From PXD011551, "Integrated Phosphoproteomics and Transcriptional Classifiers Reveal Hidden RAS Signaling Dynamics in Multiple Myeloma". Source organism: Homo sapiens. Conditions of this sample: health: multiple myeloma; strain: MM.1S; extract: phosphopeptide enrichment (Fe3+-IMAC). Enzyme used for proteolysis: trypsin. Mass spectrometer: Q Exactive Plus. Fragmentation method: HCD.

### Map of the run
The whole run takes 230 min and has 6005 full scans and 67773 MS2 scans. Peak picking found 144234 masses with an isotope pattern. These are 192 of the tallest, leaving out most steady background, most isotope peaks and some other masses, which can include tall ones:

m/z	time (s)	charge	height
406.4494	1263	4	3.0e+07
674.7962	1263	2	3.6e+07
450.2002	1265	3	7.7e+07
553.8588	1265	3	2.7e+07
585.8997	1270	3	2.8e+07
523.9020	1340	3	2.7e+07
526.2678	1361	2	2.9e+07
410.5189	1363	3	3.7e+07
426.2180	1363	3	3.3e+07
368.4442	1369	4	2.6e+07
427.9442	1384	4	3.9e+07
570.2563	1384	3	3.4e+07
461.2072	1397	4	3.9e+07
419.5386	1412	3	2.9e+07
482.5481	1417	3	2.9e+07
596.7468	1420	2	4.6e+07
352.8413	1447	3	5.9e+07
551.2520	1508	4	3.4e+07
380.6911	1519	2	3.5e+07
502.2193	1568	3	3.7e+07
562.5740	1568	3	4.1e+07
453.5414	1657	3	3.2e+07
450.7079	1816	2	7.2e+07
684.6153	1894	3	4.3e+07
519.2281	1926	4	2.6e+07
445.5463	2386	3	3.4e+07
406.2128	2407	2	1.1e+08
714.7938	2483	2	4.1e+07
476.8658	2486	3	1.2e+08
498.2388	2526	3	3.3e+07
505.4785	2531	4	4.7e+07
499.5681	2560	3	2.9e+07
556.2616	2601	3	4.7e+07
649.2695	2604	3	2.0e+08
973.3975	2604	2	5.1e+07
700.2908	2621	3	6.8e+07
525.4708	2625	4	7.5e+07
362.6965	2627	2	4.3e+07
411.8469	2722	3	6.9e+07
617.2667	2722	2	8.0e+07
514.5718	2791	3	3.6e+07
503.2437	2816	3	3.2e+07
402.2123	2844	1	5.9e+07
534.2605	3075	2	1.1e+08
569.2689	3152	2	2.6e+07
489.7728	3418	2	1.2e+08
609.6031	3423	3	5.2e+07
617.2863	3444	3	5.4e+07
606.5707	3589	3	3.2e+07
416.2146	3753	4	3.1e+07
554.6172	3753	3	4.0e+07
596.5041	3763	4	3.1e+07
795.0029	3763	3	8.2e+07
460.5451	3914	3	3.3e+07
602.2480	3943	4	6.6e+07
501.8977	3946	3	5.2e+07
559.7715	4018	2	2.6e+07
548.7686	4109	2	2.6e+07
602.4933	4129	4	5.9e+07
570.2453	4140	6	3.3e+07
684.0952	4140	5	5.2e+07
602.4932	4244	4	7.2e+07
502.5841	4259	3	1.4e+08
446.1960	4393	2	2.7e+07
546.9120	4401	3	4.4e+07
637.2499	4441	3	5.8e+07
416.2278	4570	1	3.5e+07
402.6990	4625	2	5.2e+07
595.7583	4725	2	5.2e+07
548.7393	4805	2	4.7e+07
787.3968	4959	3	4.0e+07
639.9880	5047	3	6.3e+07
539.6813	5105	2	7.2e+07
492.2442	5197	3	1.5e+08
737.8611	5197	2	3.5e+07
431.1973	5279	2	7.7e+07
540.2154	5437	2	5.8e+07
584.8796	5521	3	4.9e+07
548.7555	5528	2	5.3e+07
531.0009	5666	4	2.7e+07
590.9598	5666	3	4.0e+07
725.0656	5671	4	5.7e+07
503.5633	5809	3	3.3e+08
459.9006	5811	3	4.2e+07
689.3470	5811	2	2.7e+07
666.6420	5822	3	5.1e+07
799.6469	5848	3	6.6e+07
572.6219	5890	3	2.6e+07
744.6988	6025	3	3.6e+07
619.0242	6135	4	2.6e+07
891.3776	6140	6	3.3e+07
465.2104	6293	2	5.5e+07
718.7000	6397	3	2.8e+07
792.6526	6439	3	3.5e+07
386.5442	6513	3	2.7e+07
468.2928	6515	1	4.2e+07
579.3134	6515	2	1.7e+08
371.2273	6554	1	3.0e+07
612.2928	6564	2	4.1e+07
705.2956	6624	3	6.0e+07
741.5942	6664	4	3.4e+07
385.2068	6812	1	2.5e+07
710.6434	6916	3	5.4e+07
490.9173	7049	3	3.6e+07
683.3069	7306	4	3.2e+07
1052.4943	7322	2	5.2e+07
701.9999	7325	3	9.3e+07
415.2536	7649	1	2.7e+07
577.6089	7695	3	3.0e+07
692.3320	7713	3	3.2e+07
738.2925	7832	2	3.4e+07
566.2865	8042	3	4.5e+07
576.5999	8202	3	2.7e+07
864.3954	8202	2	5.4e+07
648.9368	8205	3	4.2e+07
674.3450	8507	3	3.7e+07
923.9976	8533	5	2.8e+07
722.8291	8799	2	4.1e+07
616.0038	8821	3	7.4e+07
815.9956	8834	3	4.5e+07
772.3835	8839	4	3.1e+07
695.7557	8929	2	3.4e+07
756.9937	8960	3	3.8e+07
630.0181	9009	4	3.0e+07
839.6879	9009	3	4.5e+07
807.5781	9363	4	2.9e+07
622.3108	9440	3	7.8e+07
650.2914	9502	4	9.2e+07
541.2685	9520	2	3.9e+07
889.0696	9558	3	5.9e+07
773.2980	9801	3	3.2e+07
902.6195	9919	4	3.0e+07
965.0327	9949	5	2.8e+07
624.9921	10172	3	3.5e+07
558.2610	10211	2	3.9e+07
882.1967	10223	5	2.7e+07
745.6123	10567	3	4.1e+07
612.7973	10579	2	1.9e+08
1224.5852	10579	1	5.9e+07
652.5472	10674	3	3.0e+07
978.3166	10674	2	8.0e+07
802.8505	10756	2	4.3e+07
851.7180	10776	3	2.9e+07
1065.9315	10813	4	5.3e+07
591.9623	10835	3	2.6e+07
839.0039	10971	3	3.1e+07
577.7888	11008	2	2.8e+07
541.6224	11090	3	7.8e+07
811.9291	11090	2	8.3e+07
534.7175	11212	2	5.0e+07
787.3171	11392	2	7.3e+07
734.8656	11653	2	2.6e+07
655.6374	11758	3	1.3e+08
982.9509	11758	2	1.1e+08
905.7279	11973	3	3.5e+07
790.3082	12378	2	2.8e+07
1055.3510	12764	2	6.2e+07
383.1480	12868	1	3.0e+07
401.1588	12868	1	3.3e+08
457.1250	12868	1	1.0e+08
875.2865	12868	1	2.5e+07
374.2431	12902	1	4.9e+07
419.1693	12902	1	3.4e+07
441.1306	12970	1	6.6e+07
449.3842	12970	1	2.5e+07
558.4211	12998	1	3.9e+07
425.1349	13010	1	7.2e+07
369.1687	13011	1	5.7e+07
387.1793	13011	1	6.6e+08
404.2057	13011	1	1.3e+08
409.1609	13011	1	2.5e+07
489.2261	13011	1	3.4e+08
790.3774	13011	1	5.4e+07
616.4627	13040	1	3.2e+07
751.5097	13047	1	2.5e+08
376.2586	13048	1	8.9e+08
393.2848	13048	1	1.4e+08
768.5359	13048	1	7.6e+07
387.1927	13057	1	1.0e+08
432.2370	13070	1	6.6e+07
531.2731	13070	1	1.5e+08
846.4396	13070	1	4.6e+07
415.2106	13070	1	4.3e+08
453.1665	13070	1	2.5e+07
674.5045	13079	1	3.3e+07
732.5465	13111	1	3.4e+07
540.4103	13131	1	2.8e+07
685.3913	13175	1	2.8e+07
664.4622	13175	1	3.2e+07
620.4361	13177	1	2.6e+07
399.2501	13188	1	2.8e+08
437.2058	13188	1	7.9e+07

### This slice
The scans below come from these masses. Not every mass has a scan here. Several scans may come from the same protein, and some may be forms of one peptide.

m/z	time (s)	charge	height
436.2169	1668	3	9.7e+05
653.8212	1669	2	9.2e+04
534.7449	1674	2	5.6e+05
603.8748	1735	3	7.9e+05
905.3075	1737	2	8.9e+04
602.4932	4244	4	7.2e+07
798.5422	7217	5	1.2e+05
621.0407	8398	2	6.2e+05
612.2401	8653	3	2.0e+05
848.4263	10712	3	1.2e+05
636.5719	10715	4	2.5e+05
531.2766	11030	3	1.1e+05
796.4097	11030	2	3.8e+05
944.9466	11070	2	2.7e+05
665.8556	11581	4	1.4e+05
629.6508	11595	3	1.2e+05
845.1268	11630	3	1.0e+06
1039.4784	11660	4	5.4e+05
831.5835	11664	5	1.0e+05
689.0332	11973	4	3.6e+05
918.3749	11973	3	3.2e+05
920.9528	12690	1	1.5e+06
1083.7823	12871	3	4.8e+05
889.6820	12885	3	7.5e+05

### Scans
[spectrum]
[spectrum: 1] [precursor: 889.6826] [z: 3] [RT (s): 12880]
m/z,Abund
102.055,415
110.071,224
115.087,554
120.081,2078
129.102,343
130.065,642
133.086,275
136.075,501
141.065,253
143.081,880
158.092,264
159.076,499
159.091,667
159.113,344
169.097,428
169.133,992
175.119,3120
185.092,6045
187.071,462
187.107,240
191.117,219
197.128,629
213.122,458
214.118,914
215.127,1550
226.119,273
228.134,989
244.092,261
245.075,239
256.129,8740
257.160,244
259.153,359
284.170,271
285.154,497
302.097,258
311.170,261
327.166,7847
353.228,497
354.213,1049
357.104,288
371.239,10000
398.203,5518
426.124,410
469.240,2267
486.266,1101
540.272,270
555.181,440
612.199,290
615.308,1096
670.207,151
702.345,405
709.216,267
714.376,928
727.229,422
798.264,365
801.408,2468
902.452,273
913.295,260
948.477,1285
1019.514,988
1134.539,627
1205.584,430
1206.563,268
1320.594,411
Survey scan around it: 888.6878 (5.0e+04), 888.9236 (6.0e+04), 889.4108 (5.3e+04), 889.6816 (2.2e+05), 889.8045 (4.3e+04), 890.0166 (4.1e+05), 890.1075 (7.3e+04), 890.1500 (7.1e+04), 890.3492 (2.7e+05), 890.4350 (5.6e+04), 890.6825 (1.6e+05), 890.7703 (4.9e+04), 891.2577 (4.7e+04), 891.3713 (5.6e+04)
Fragment ions: y1 at 175.119, y3 at 371.239, y4 at 486.266, y5 at 615.308, y6 at 714.376, y7 at 801.408, y8 at 948.477, y9 at 1019.514, y10 at 1134.539, y11 at 1205.584, y12 at 1320.594, b2 at 185.092, b3 at 256.129, b4 at 327.166, b5 at 398.203, b6 at 469.240, b7 at 540.272, y1-17 at 158.092, y2-17 at 257.160, y3-18 at 353.228, y3-17 at 354.213, a3 at 228.134, internal AA-28 at 115.087, internal AA at 143.081, internal DA-28 at 159.076, internal SV-28 at 159.113, internal SV-18 at 169.097, internal PV-28 at 169.133, internal DA at 187.071, internal SV at 187.107, internal PV at 197.128, internal AAA at 214.118, internal AGD at 244.092, internal ED at 245.075, internal AAAA at 285.154, internal DAD at 302.097, imm. E at 102.055, imm. F at 120.081, imm. W at 159.091
Candidate: (ac)-AAAAAAAGDS(ph)DS(ph)WDADAFSVEDPVR
Conf.: 0.99
Protein: Eukaryotic translation initiation factor 3 subunit J (EIF3J, O75822)

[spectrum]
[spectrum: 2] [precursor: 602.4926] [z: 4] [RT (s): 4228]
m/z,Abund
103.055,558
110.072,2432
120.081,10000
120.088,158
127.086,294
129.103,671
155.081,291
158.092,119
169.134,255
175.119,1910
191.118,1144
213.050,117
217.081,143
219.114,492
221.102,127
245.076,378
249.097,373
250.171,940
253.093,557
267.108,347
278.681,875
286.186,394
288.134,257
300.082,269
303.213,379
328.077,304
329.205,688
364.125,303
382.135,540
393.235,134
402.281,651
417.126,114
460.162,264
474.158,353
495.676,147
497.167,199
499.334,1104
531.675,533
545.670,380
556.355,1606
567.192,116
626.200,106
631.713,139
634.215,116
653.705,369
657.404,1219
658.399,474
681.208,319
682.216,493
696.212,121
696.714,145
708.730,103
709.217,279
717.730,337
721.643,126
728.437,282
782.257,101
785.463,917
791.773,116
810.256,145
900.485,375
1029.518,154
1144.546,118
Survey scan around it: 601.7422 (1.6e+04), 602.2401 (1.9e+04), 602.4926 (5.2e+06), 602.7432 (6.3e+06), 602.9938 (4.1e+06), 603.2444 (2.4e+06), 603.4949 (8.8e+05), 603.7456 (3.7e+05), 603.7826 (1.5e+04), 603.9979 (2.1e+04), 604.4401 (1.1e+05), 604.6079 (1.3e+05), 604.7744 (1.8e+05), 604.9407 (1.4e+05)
Fragment ions: none made
Candidate: unassigned

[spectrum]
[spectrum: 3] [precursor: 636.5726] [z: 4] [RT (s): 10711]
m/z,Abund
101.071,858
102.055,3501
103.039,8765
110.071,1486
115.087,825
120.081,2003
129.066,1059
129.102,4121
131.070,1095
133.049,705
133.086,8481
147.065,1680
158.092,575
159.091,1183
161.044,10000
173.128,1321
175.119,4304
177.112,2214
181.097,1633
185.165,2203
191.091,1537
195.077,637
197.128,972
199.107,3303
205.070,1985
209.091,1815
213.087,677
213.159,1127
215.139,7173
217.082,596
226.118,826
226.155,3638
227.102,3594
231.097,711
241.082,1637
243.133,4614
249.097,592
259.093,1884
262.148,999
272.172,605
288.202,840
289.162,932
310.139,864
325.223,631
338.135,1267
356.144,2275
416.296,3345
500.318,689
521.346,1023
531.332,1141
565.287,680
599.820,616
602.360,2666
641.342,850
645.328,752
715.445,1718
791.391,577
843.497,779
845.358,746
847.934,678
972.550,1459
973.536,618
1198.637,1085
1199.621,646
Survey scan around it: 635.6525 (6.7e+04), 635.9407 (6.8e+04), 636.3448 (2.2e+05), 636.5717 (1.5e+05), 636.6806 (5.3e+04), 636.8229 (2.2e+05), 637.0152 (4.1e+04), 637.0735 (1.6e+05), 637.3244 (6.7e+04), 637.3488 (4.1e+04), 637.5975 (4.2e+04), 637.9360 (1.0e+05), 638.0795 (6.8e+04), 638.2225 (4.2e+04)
Fragment ions: y1 at 175.119, y2 at 288.202, y3 at 416.296, y5 at 602.360, y6 at 715.445, y7 at 843.497, y8 at 972.550, y10 at 1198.637, y10^2 at 599.820, b2 at 243.133, y1-17 at 158.092, y11-98^2 at 641.342, a2 at 215.139, internal PKV at 325.223, internal EEP-18 at 338.135, internal EEP at 356.144, imm. Q at 101.071, imm. E at 102.055
Candidate: LEEPEEPKVLT(ph)PEEQLADKLR
Conf.: 0.99
Protein: Eukaryotic translation initiation factor 3 subunit J (EIF3J, O75822)

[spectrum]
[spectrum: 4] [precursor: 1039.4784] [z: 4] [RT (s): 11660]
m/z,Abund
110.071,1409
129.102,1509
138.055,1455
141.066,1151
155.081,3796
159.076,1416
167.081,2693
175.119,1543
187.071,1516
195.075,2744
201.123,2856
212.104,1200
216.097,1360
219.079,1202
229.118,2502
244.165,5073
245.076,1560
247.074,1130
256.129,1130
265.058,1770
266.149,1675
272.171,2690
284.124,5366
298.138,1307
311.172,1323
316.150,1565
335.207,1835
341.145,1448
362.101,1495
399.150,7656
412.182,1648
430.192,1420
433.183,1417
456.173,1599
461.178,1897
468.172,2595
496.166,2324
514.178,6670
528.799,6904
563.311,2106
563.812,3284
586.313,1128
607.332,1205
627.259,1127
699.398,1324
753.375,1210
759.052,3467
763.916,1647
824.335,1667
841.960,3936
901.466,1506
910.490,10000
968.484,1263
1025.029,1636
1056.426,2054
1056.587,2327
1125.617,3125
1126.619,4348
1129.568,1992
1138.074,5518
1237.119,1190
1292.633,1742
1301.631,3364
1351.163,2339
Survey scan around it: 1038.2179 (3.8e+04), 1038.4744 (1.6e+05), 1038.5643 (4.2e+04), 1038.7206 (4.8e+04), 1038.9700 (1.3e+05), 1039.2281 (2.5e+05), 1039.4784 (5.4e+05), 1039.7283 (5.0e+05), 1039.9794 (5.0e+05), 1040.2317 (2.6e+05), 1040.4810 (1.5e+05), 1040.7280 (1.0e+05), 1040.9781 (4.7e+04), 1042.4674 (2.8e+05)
Fragment ions: y1 at 175.119, y2 at 272.171, y9 at 1056.587, y9^2 at 528.799, y10^2 at 586.313, y12^2 at 699.398, y13^2 at 763.916, y15^2 at 841.960, y16^2 at 910.490, y16^3 at 607.332, y18^2 at 1025.029, y20^2 at 1138.074, y20^3 at 759.052, b2 at 187.071, b3 at 284.124, b4 at 341.145, y20-17^2 at 1129.568, y23-98^2 at 1301.631, y24-98^2 at 1351.163, a2 at 159.076, a3 at 256.129, internal PG at 155.081, internal TV at 201.123, internal GGT at 216.097, internal DL at 229.118, internal ED at 245.076, internal TVD-18 at 298.138, internal TVD at 316.150, internal DPGE at 399.150, internal PEND at 456.173, internal PGEDD at 514.178, internal PGEDDL at 627.259, imm. H at 110.071
Candidate: ADPGEDDLGGTVDIVES(ph)EPENDHGVELLDQNSSIRVPR as its M+1 isotope
Conf.: 0.90
Protein: Zinc finger Y-chromosomal protein (ZFY, P08048) (or a close relative)

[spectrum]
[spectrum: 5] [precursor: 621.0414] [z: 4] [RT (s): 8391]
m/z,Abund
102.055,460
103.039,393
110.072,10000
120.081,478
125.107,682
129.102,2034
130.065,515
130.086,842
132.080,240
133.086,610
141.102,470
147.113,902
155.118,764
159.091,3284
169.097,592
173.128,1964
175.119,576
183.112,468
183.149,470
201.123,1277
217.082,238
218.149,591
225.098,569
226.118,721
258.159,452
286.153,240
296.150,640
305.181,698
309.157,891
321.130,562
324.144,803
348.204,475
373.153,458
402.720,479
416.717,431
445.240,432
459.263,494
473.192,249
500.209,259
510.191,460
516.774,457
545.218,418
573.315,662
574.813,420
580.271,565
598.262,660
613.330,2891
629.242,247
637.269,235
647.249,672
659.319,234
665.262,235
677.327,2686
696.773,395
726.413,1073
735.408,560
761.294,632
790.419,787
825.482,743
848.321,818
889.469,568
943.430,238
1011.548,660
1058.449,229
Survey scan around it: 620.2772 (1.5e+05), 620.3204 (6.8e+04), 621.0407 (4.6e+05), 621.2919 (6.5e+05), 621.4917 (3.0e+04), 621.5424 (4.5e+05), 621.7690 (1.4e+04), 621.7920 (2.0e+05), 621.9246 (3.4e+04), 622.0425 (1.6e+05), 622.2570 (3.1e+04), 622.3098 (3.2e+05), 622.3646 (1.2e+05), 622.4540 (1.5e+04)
Fragment ions: y1 at 147.113, y2 at 218.149, y3 at 305.181, y6 at 580.271, y7 at 677.327, y8 at 790.419, y9 at 889.469, y9^2 at 445.240, b2 at 201.123, y1-18 at 129.102, y1-17 at 130.086, y7-64 at 613.330, y7-18 at 659.319, y8-64 at 726.413, y9-64 at 825.482, b2-18 at 183.112, b11-98 at 1058.449, a2 at 173.128, internal PA-28 at 141.102, internal PA at 169.097, internal SE at 217.082, internal SH at 225.098, internal PAG at 226.118, internal WV-28 at 258.159, internal WV at 286.153, internal HW-28 at 296.150, internal HW at 324.144, internal PIH at 348.204, internal PAGM(ox) at 373.153, imm. E at 102.055, imm. H at 110.072, imm. W at 159.091
Candidate: LSSESHHGGS(ph)PIHWVLPAGM(ox)SAK
Conf.: 0.70
Alternative assignments: LSSES(ph)HHGGSPIHWVLPAGM(ox)SAK (prob. 0.10); LSS(ph)ESHHGGSPIHWVLPAGM(ox)SAK (prob. 0.05)
Localization is not certain.
Protein: YTH domain-containing protein 1 (YTHDC1, Q96MU7)

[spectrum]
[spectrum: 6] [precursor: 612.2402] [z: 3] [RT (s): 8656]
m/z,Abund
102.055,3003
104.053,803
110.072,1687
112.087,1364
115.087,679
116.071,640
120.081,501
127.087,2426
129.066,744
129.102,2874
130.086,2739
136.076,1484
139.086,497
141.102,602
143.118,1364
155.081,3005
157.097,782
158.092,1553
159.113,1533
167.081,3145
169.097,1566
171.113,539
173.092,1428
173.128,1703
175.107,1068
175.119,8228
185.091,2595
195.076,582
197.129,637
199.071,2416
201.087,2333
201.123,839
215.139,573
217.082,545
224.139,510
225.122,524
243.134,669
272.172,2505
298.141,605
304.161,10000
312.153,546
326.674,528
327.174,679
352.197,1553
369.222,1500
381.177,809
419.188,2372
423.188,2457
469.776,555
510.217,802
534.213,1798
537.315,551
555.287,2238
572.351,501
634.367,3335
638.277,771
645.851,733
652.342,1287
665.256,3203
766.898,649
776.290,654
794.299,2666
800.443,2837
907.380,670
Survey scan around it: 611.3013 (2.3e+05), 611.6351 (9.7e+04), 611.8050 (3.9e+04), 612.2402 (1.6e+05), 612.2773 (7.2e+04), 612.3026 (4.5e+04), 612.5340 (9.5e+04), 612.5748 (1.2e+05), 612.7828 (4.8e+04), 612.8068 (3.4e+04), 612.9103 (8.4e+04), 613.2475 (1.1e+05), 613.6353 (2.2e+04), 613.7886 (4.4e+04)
Fragment ions: y1 at 175.119, y2 at 304.161, y3 at 419.188, y4 at 534.213, y5 at 665.256, y6 at 794.299, y7 at 907.380, y1-17 at 158.092, y6-18 at 776.290, b2-18 at 224.139, b2-17 at 225.122, b3-17 at 312.153, imm. E at 102.055, imm. M at 104.053, imm. R-17 at 112.087
Candidate: QLSES(ph)ESSLEMDDER
Conf.: 0.35
Alternative assignments: QLSESES(ph)SLEMDDER (prob. 0.30); QLSESESS(ph)LEMDDER (prob. 0.25); QLS(ph)ESESSLEMDDER (prob. 0.05)
Localization is not certain.
Protein: Coiled-coil domain-containing protein 6 (CCDC6, Q16204)

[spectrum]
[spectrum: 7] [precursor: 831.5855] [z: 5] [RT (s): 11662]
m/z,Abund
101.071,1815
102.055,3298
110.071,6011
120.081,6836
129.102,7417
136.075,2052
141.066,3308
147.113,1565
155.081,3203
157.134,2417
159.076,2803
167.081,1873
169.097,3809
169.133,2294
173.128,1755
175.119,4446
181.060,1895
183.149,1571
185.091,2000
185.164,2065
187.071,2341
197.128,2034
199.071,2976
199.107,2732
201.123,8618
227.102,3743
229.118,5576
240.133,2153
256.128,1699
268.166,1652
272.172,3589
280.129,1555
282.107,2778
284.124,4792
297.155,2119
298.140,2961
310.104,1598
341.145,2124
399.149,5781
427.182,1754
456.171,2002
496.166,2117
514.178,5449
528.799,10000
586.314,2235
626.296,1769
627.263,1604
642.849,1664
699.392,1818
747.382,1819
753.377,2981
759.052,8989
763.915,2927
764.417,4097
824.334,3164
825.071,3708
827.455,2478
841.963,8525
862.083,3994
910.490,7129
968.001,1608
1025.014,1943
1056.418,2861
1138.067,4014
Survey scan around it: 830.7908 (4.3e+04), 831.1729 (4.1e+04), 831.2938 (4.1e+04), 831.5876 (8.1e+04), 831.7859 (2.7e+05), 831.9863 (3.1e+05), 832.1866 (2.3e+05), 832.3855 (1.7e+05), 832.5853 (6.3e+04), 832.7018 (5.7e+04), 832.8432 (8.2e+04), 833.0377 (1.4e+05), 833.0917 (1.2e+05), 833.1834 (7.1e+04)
Fragment ions: y1 at 175.119, y2 at 272.172, y9^2 at 528.799, y10^2 at 586.314, y11^2 at 642.849, y12^2 at 699.392, y13^2 at 763.915, y15^2 at 841.963, y16^2 at 910.490, y17^2 at 968.001, y18^2 at 1025.014, y20^2 at 1138.067, y20^3 at 759.052, b2 at 187.071, b3 at 284.124, b4 at 341.145, a2 at 159.076, a3 at 256.128, internal DPGE at 399.149, internal PEND at 456.171, internal PGEDD at 514.178, internal PGEDDL at 627.263, imm. Q at 101.071, imm. E at 102.055, imm. H at 110.071, y13^2 M+1 at 764.417
Candidate: ADPGEDDLGGT(ph)VDIVESEPENDHGVELLDQNSSIRVPR
Conf.: 0.55
Alternative assignments: ADPGEDDLGGTVDIVES(ph)EPENDHGVELLDQNSSIRVPR (prob. 0.30)
Localization is not certain.
Protein: Zinc finger Y-chromosomal protein (ZFY, P08048) (or a close relative)

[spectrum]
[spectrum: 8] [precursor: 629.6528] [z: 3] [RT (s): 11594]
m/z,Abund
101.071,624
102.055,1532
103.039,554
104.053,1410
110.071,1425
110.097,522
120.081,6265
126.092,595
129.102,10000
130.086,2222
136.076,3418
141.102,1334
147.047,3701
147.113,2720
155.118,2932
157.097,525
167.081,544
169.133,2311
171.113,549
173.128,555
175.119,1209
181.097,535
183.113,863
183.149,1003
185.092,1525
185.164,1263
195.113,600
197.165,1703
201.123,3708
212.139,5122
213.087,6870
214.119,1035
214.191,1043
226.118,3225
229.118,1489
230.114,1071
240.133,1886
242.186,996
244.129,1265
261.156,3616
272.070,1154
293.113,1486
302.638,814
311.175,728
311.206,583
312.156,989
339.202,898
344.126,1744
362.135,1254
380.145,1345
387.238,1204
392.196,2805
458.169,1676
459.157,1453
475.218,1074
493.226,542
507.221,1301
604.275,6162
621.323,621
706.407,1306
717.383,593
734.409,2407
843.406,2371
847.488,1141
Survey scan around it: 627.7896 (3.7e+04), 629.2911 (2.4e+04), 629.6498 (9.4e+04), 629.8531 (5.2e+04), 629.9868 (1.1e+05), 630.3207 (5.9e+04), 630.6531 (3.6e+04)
Fragment ions: y1 at 147.113, y2 at 261.156, y3 at 392.196, y4 at 507.221, y5 at 604.275, y5^2 at 302.638, b2 at 242.186, b5 at 621.323, b6 at 734.409, b7 at 847.488, y1-18 at 129.102, y1-17 at 130.086, y2-17 at 244.129, y8-98 at 843.406, b3-18 at 387.238, b6-17 at 717.383, a2 at 214.191, internal PDM at 344.126, internal YES-18 at 362.135, internal YES at 380.145, internal PDMN at 458.169, internal LYES at 493.226, imm. E at 102.055, imm. M at 104.053, imm. Y at 136.076
Candidate: KLYESLLVGS(ph)LPDMNK
Conf.: 0.99
Protein: Glycogen [starch] synthase, muscle (GYS1, P13807)

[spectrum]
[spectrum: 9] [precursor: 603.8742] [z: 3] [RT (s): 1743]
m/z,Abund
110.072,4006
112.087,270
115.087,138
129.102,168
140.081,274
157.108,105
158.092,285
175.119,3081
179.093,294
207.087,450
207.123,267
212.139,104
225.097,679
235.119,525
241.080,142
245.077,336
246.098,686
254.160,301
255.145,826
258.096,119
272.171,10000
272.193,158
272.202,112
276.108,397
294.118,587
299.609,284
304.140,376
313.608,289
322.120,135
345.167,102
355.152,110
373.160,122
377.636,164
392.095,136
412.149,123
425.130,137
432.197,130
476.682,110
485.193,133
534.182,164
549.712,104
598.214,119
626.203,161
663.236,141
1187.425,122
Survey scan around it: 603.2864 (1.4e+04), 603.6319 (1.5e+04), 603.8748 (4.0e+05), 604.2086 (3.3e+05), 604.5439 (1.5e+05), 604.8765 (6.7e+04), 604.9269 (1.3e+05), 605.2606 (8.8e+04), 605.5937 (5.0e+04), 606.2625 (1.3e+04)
Fragment ions: y1 at 175.119, y2 at 272.171, b2 at 225.097, b3 at 392.095, b4^2 at 245.077, b5 at 626.203, b5^2 at 313.608, b6^2 at 377.636, y1-18 at 157.108, y1-17 at 158.092, y2-18 at 254.160, y2-17 at 255.145, b2-18 at 207.087, b3-98 at 294.118, b7-98^2 at 412.149, b9-98^2 at 534.182, a5 at 598.214, internal PH-28 at 207.123, internal PH at 235.119, imm. H at 110.072, imm. R-17 at 112.087
Candidate: HSS(ph)PHQS(ph)EDEEDPR
Conf.: 0.95
Protein: Glycogen [starch] synthase, muscle (GYS1, P13807)

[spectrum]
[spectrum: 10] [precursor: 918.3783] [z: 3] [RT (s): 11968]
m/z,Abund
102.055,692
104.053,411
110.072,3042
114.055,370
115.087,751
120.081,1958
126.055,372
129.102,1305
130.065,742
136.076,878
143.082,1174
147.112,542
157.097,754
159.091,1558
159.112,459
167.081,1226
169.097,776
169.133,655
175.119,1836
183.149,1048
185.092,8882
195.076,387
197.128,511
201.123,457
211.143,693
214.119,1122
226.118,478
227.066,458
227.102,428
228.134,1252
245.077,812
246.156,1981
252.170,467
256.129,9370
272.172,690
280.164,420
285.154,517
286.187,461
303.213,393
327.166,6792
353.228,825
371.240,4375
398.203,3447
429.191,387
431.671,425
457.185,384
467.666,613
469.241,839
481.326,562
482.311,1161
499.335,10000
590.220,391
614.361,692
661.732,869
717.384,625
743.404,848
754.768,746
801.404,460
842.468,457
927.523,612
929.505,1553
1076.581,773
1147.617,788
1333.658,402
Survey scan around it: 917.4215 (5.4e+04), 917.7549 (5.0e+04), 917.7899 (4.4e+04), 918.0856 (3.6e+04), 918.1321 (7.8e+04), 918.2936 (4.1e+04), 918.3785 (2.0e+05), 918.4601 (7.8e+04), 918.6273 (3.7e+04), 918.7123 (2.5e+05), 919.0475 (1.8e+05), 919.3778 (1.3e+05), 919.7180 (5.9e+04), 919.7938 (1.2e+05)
Fragment ions: y1 at 147.112, y2 at 303.213, y4 at 499.335, y5 at 614.361, y6 at 743.404, y7 at 842.468, y8 at 929.505, y9 at 1076.581, y10 at 1147.617, b2 at 143.082, b3 at 214.119, b4 at 285.154, y1-18 at 129.102, y2-17 at 286.187, y4-18 at 481.326, y4-17 at 482.311, a2 at 115.087, internal PVR at 353.228, imm. E at 102.055, imm. F at 120.081, imm. W at 159.091
Candidate: AAAAAAAGDS(ph)DS(ph)WDADAFSVEDPVRK
Conf.: 0.99
Protein: Eukaryotic translation initiation factor 3 subunit J (EIF3J, O75822)

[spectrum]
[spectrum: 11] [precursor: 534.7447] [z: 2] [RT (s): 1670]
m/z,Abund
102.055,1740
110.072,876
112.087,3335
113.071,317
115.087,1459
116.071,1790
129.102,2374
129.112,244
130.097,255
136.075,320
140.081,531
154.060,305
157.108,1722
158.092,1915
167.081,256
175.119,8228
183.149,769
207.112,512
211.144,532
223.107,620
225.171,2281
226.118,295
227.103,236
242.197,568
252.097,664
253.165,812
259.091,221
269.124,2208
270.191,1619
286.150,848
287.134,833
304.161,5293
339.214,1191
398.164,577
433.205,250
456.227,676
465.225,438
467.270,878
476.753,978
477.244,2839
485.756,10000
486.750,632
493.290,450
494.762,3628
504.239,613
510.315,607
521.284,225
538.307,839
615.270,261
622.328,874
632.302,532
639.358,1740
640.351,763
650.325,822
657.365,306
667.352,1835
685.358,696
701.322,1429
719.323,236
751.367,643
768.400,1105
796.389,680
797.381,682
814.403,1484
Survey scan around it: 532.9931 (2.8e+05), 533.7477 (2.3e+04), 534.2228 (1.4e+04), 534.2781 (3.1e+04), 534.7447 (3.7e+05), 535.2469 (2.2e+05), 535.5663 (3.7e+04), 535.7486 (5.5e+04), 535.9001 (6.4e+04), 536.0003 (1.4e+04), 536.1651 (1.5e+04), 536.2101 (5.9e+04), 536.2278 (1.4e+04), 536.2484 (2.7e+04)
Fragment ions: y1 at 175.119, y2 at 304.161, y3 at 433.205, y4 at 504.239, y5 at 632.302, b2 at 270.191, y1-18 at 157.108, y1-17 at 158.092, y2-18 at 286.150, y2-17 at 287.134, y5-17 at 615.270, y6-98 at 701.322, y7-98 at 814.403, b2-17 at 253.165, b3-98 at 339.214, b4-98 at 467.270, b5-98 at 538.307, b6-98 at 667.352, b7-98 at 796.389, a1 at 129.112, a2 at 242.197, precursor-98^2 at 485.756, internal EE at 259.091, imm. E at 102.055, imm. R-17 at 112.087
Candidate: RLS(ph)QAEER
Conf.: 0.99
Protein: Sodium channel and clathrin linker 1 (SCLT1, Q96NL6)

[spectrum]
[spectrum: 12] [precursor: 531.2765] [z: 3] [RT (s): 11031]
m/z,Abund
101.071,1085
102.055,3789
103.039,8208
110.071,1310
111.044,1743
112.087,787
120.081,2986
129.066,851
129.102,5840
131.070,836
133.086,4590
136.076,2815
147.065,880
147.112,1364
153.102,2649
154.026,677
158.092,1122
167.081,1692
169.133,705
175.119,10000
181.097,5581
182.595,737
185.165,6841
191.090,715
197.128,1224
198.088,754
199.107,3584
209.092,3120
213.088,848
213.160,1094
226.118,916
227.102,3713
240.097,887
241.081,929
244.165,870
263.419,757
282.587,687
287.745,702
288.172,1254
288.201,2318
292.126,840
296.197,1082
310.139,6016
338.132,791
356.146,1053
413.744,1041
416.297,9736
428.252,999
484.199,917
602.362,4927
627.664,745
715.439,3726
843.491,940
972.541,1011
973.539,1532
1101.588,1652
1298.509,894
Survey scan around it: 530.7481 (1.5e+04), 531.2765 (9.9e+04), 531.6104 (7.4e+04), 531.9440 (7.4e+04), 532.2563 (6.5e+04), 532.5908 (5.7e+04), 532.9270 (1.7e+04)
Relative to scan 3, the neutral mass is about 951.45 Da lighter. Shared peaks include scan 3's y1, y2, y3, y5, y6, y7 and y8.
Fragment ions: y1 at 175.119, y2 at 288.201, y3 at 416.297, y5 at 602.362, y6 at 715.439, y7 at 843.491, y8 at 972.541, y9 at 1101.588, b2 at 213.160, y1-17 at 158.092, y7-17^2 at 413.744, b3-98 at 296.197, a2 at 185.165, internal PEE-18 at 338.132, internal PEE at 356.146, internal LADK at 428.252, imm. Q at 101.071, imm. E at 102.055, imm. R-17 at 112.087
Candidate: VLT(ph)PEEQLADKLR
Conf.: 0.99
Protein: Eukaryotic translation initiation factor 3 subunit J (EIF3J, O75822)

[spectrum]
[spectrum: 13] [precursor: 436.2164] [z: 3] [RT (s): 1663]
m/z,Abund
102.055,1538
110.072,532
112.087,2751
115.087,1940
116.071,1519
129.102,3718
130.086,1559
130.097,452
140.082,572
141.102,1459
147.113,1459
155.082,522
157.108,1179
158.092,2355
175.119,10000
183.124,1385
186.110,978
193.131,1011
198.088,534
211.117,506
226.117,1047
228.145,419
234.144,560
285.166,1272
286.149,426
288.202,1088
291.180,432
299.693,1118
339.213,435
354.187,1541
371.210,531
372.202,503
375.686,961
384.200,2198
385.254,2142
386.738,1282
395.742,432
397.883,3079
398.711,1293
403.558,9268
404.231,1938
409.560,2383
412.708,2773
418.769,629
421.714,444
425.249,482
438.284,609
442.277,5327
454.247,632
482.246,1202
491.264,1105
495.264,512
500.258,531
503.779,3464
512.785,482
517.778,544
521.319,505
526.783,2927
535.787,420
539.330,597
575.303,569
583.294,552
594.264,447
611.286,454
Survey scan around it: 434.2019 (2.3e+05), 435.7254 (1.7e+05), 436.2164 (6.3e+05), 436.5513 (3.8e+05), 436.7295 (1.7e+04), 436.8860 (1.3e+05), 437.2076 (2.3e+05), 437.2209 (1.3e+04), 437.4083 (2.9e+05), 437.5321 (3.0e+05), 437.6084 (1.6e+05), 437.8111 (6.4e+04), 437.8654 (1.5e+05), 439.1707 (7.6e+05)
Fragment ions: y1 at 175.119, y2 at 288.202, y3 at 385.254, y3^2 at 193.131, y4 at 442.277, y5^2 at 299.693, b2 at 228.145, b3 at 285.166, y1-18 at 157.108, y1-17 at 158.092, y4-17 at 425.249, y5-17^2 at 291.180, y9-98^2 at 491.264, y10-98^2 at 526.783, b2-17 at 211.117, b4-98 at 354.187, b5-98 at 482.246, b6-98 at 611.286, b7-98^2 at 384.200, b8-98^2 at 412.708, b10-98^2 at 517.778, precursor-98^3 at 403.558, internal GP at 155.082, internal ER at 286.149, imm. E at 102.055, imm. R-17 at 112.087
Candidate: RAGS(ph)QERGPLR
Conf.: 0.99
Protein: YLP motif-containing protein 1 (YLPM1, P49750)

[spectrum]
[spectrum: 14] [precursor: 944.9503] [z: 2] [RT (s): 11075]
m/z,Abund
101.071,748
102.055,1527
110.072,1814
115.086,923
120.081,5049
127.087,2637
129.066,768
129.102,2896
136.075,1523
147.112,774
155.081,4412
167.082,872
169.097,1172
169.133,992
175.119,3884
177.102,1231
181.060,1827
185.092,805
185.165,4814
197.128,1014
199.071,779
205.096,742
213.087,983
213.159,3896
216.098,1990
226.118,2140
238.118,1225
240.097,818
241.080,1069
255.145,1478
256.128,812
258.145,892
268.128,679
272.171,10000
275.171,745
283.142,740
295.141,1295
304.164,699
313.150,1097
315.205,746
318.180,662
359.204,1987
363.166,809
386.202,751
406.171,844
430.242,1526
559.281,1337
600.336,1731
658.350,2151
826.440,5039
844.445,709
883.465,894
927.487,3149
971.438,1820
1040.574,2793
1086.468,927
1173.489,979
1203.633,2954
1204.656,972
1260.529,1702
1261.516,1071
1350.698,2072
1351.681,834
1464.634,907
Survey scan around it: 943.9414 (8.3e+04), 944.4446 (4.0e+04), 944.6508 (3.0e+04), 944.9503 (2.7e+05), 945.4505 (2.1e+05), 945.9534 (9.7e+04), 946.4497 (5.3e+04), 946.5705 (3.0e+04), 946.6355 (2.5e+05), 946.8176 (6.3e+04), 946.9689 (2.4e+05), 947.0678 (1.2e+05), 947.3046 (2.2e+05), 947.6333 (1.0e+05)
Fragment ions: y1 at 175.119, y2 at 272.171, y3 at 359.204, y8 at 844.445, b2 at 155.081, b3 at 226.118, b4 at 313.150, y2-17 at 255.145, y8-18 at 826.440, y9-98 at 927.487, y10-98 at 1040.574, y11-98 at 1203.633, y12-98 at 1350.698, b4-18 at 295.141, a2 at 127.087, internal PS-18 at 167.082, internal PA at 169.097, internal PS at 185.092, internal SQ at 216.098, internal PAS-18 at 238.118, internal PAS at 256.128, internal SQF at 363.166, imm. Q at 101.071, imm. F at 120.081, imm. Y at 136.075
Candidate: GPASQFYIT(ph)PSTSLSPR
Conf.: 0.70
Alternative assignments: GPASQFYITPSTS(ph)LSPR (prob. 0.10); GPASQFYITPS(ph)TSLSPR (prob. 0.10); GPASQFYITPST(ph)SLSPR (prob. 0.05)
Localization is not certain.
Protein: YLP motif-containing protein 1 (YLPM1, P49750)

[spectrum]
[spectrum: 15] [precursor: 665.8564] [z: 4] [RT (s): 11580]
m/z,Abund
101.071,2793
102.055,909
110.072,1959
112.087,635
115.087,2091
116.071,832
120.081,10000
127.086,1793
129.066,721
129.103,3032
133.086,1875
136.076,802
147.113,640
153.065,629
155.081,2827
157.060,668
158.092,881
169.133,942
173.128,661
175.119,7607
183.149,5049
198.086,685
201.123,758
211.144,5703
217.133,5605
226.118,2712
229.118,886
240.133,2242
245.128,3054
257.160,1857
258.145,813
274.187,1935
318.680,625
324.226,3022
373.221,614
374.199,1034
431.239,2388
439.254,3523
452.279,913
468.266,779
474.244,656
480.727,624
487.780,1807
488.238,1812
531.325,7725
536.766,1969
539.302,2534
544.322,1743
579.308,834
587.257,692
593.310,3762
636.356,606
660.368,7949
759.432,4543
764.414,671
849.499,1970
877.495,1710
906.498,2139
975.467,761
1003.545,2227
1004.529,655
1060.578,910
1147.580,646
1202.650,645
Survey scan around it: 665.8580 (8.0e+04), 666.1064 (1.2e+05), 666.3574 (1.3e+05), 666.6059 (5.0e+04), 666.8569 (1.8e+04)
Fragment ions: y1 at 175.119, y2 at 274.187, y5 at 531.325, y6 at 660.368, y7 at 759.432, y8 at 906.498, y9 at 1003.545, y10 at 1060.578, b8 at 975.467, b8^2 at 488.238, b9^2 at 536.766, b10^2 at 593.310, y1-17 at 158.092, y2-17 at 257.160, b4-98 at 468.266, b5-98 at 539.302, b6-98 at 636.356, b6-98^2 at 318.680, b7-98 at 764.414, b8-98 at 877.495, b8-98^2 at 439.254, b9-98^2 at 487.780, b10-98^2 at 544.322, internal GP-28 at 127.086, internal GP at 155.081, internal SI-28 at 173.128, internal LP-28 at 183.149, internal SI at 201.123, internal LP at 211.144, internal PF-28 at 217.133, internal PQ at 226.118, internal VE at 229.118, internal GSI-18 at 240.133, internal PF at 245.128, internal GSI at 258.145, internal LPL at 324.226, imm. Q at 101.071, imm. E at 102.055, imm. R-17 at 112.087, imm. F at 120.081
Candidate: RKNS(ph)APQLPLLQSSGPFVEGSIVR
Conf.: 0.99
Protein: Structural maintenance of chromosomes protein 5 (SMC5, Q8IY18)

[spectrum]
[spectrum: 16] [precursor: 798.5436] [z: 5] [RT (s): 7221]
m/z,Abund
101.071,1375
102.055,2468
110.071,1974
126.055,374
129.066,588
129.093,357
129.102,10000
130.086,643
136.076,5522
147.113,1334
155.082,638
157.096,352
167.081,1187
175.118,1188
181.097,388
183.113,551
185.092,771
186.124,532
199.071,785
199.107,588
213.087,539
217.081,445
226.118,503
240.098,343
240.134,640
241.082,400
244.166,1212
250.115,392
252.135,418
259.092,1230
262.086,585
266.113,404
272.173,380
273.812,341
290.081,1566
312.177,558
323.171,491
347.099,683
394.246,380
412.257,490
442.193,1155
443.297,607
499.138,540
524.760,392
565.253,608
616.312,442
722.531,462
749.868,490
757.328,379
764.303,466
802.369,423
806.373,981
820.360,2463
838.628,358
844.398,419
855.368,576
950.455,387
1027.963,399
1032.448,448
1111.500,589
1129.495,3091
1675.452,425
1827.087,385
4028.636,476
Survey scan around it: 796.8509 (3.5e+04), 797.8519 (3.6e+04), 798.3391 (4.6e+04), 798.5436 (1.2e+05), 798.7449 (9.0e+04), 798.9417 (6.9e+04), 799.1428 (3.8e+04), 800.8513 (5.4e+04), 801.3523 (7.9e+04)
Fragment ions: y1 at 147.113, y8 at 820.360, y10 at 1032.448, y11 at 1129.495, y11^2 at 565.253, b2^2 at 129.102, y1-17 at 130.086, y11-18 at 1111.500, b14-98^2 at 806.373, internal PS-28 at 157.096, internal PS-18 at 167.081, internal PS at 185.092, internal GK at 186.124, internal SE-18 at 199.071, internal PD at 213.087, internal SE at 217.081, internal C(cam)E-28 at 262.086, internal C(cam)E at 290.081, internal C(cam)EG at 347.099, internal PSEQ at 442.193, imm. Q at 101.071, imm. E at 102.055, imm. H at 110.071, imm. Y at 136.076
Candidate: KKLSDC(cam)EGS(ph)VHC(cam)EVPSEQYAC(cam)EGKPPDPDSEGSTK as its M+1 isotope
Conf.: 0.30
Alternative assignments: KKLS(ph)DC(cam)EGSVHC(cam)EVPSEQYAC(cam)EGKPPDPDSEGSTK as its M+1 isotope (prob. 0.25)
Localization is not certain.
Protein: Bromodomain and WD repeat-containing protein 1 (BRWD1, Q9NSI6), if the peptide is right

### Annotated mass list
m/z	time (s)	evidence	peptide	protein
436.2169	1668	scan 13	RAGS(ph)QERGPLR	YLPM1
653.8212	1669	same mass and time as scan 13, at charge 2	RAGS(ph)QERGPLR	YLPM1
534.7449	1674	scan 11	RLS(ph)QAEER	SCLT1
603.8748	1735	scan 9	HSS(ph)PHQS(ph)EDEEDPR	GYS1
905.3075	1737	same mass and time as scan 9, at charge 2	HSS(ph)PHQS(ph)EDEEDPR	GYS1
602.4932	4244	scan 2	unknown	-
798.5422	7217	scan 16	KKLSDC(cam)EGS(ph)VHC(cam)EVPSEQYAC(cam)EGKPPDPDSEGSTK as its M+1 isotope (only a guess)	BRWD1, if the peptide is right
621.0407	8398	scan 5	LSSESHHGGS(ph)PIHWVLPAGM(ox)SAK (site uncertain)	YTHDC1
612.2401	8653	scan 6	QLSES(ph)ESSLEMDDER (site uncertain)	CCDC6
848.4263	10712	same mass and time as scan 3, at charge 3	LEEPEEPKVLT(ph)PEEQLADKLR	EIF3J
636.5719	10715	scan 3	LEEPEEPKVLT(ph)PEEQLADKLR	EIF3J
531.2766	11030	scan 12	VLT(ph)PEEQLADKLR	EIF3J
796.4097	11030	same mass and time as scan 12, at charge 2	VLT(ph)PEEQLADKLR	EIF3J
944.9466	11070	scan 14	GPASQFYIT(ph)PSTSLSPR (site uncertain)	YLPM1
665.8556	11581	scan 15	RKNS(ph)APQLPLLQSSGPFVEGSIVR	SMC5
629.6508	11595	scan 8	KLYESLLVGS(ph)LPDMNK	GYS1
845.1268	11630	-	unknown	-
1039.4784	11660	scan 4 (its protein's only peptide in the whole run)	ADPGEDDLGGTVDIVES(ph)EPENDHGVELLDQNSSIRVPR as its M+1 isotope	ZFY (or a close relative) (rests on one peptide)
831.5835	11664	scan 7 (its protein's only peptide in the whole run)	ADPGEDDLGGT(ph)VDIVESEPENDHGVELLDQNSSIRVPR (site uncertain)	ZFY (or a close relative) (rests on one peptide)
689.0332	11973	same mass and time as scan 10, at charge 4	AAAAAAAGDS(ph)DS(ph)WDADAFSVEDPVRK	EIF3J
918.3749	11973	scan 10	AAAAAAAGDS(ph)DS(ph)WDADAFSVEDPVRK	EIF3J
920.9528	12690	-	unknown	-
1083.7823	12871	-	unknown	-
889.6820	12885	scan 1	(ac)-AAAAAAAGDS(ph)DS(ph)WDADAFSVEDPVR	EIF3J

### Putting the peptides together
- Scans 1, 3, 10 and 12: 4 peptides of Eukaryotic translation initiation factor 3 subunit J (EIF3J, O75822). These scans cover residues 2-27 and 99-119 of its 258 residues.
- Scans 8 and 9: 2 peptides of Glycogen [starch] synthase, muscle (GYS1, P13807). These scans cover residues 403-418 and 651-664 of its 737 residues.
- Scans 13 and 14: 2 peptides of YLP motif-containing protein 1 (YLPM1, P49750). These scans cover residues 815-831 and 1116-1126 of its 2146 residues.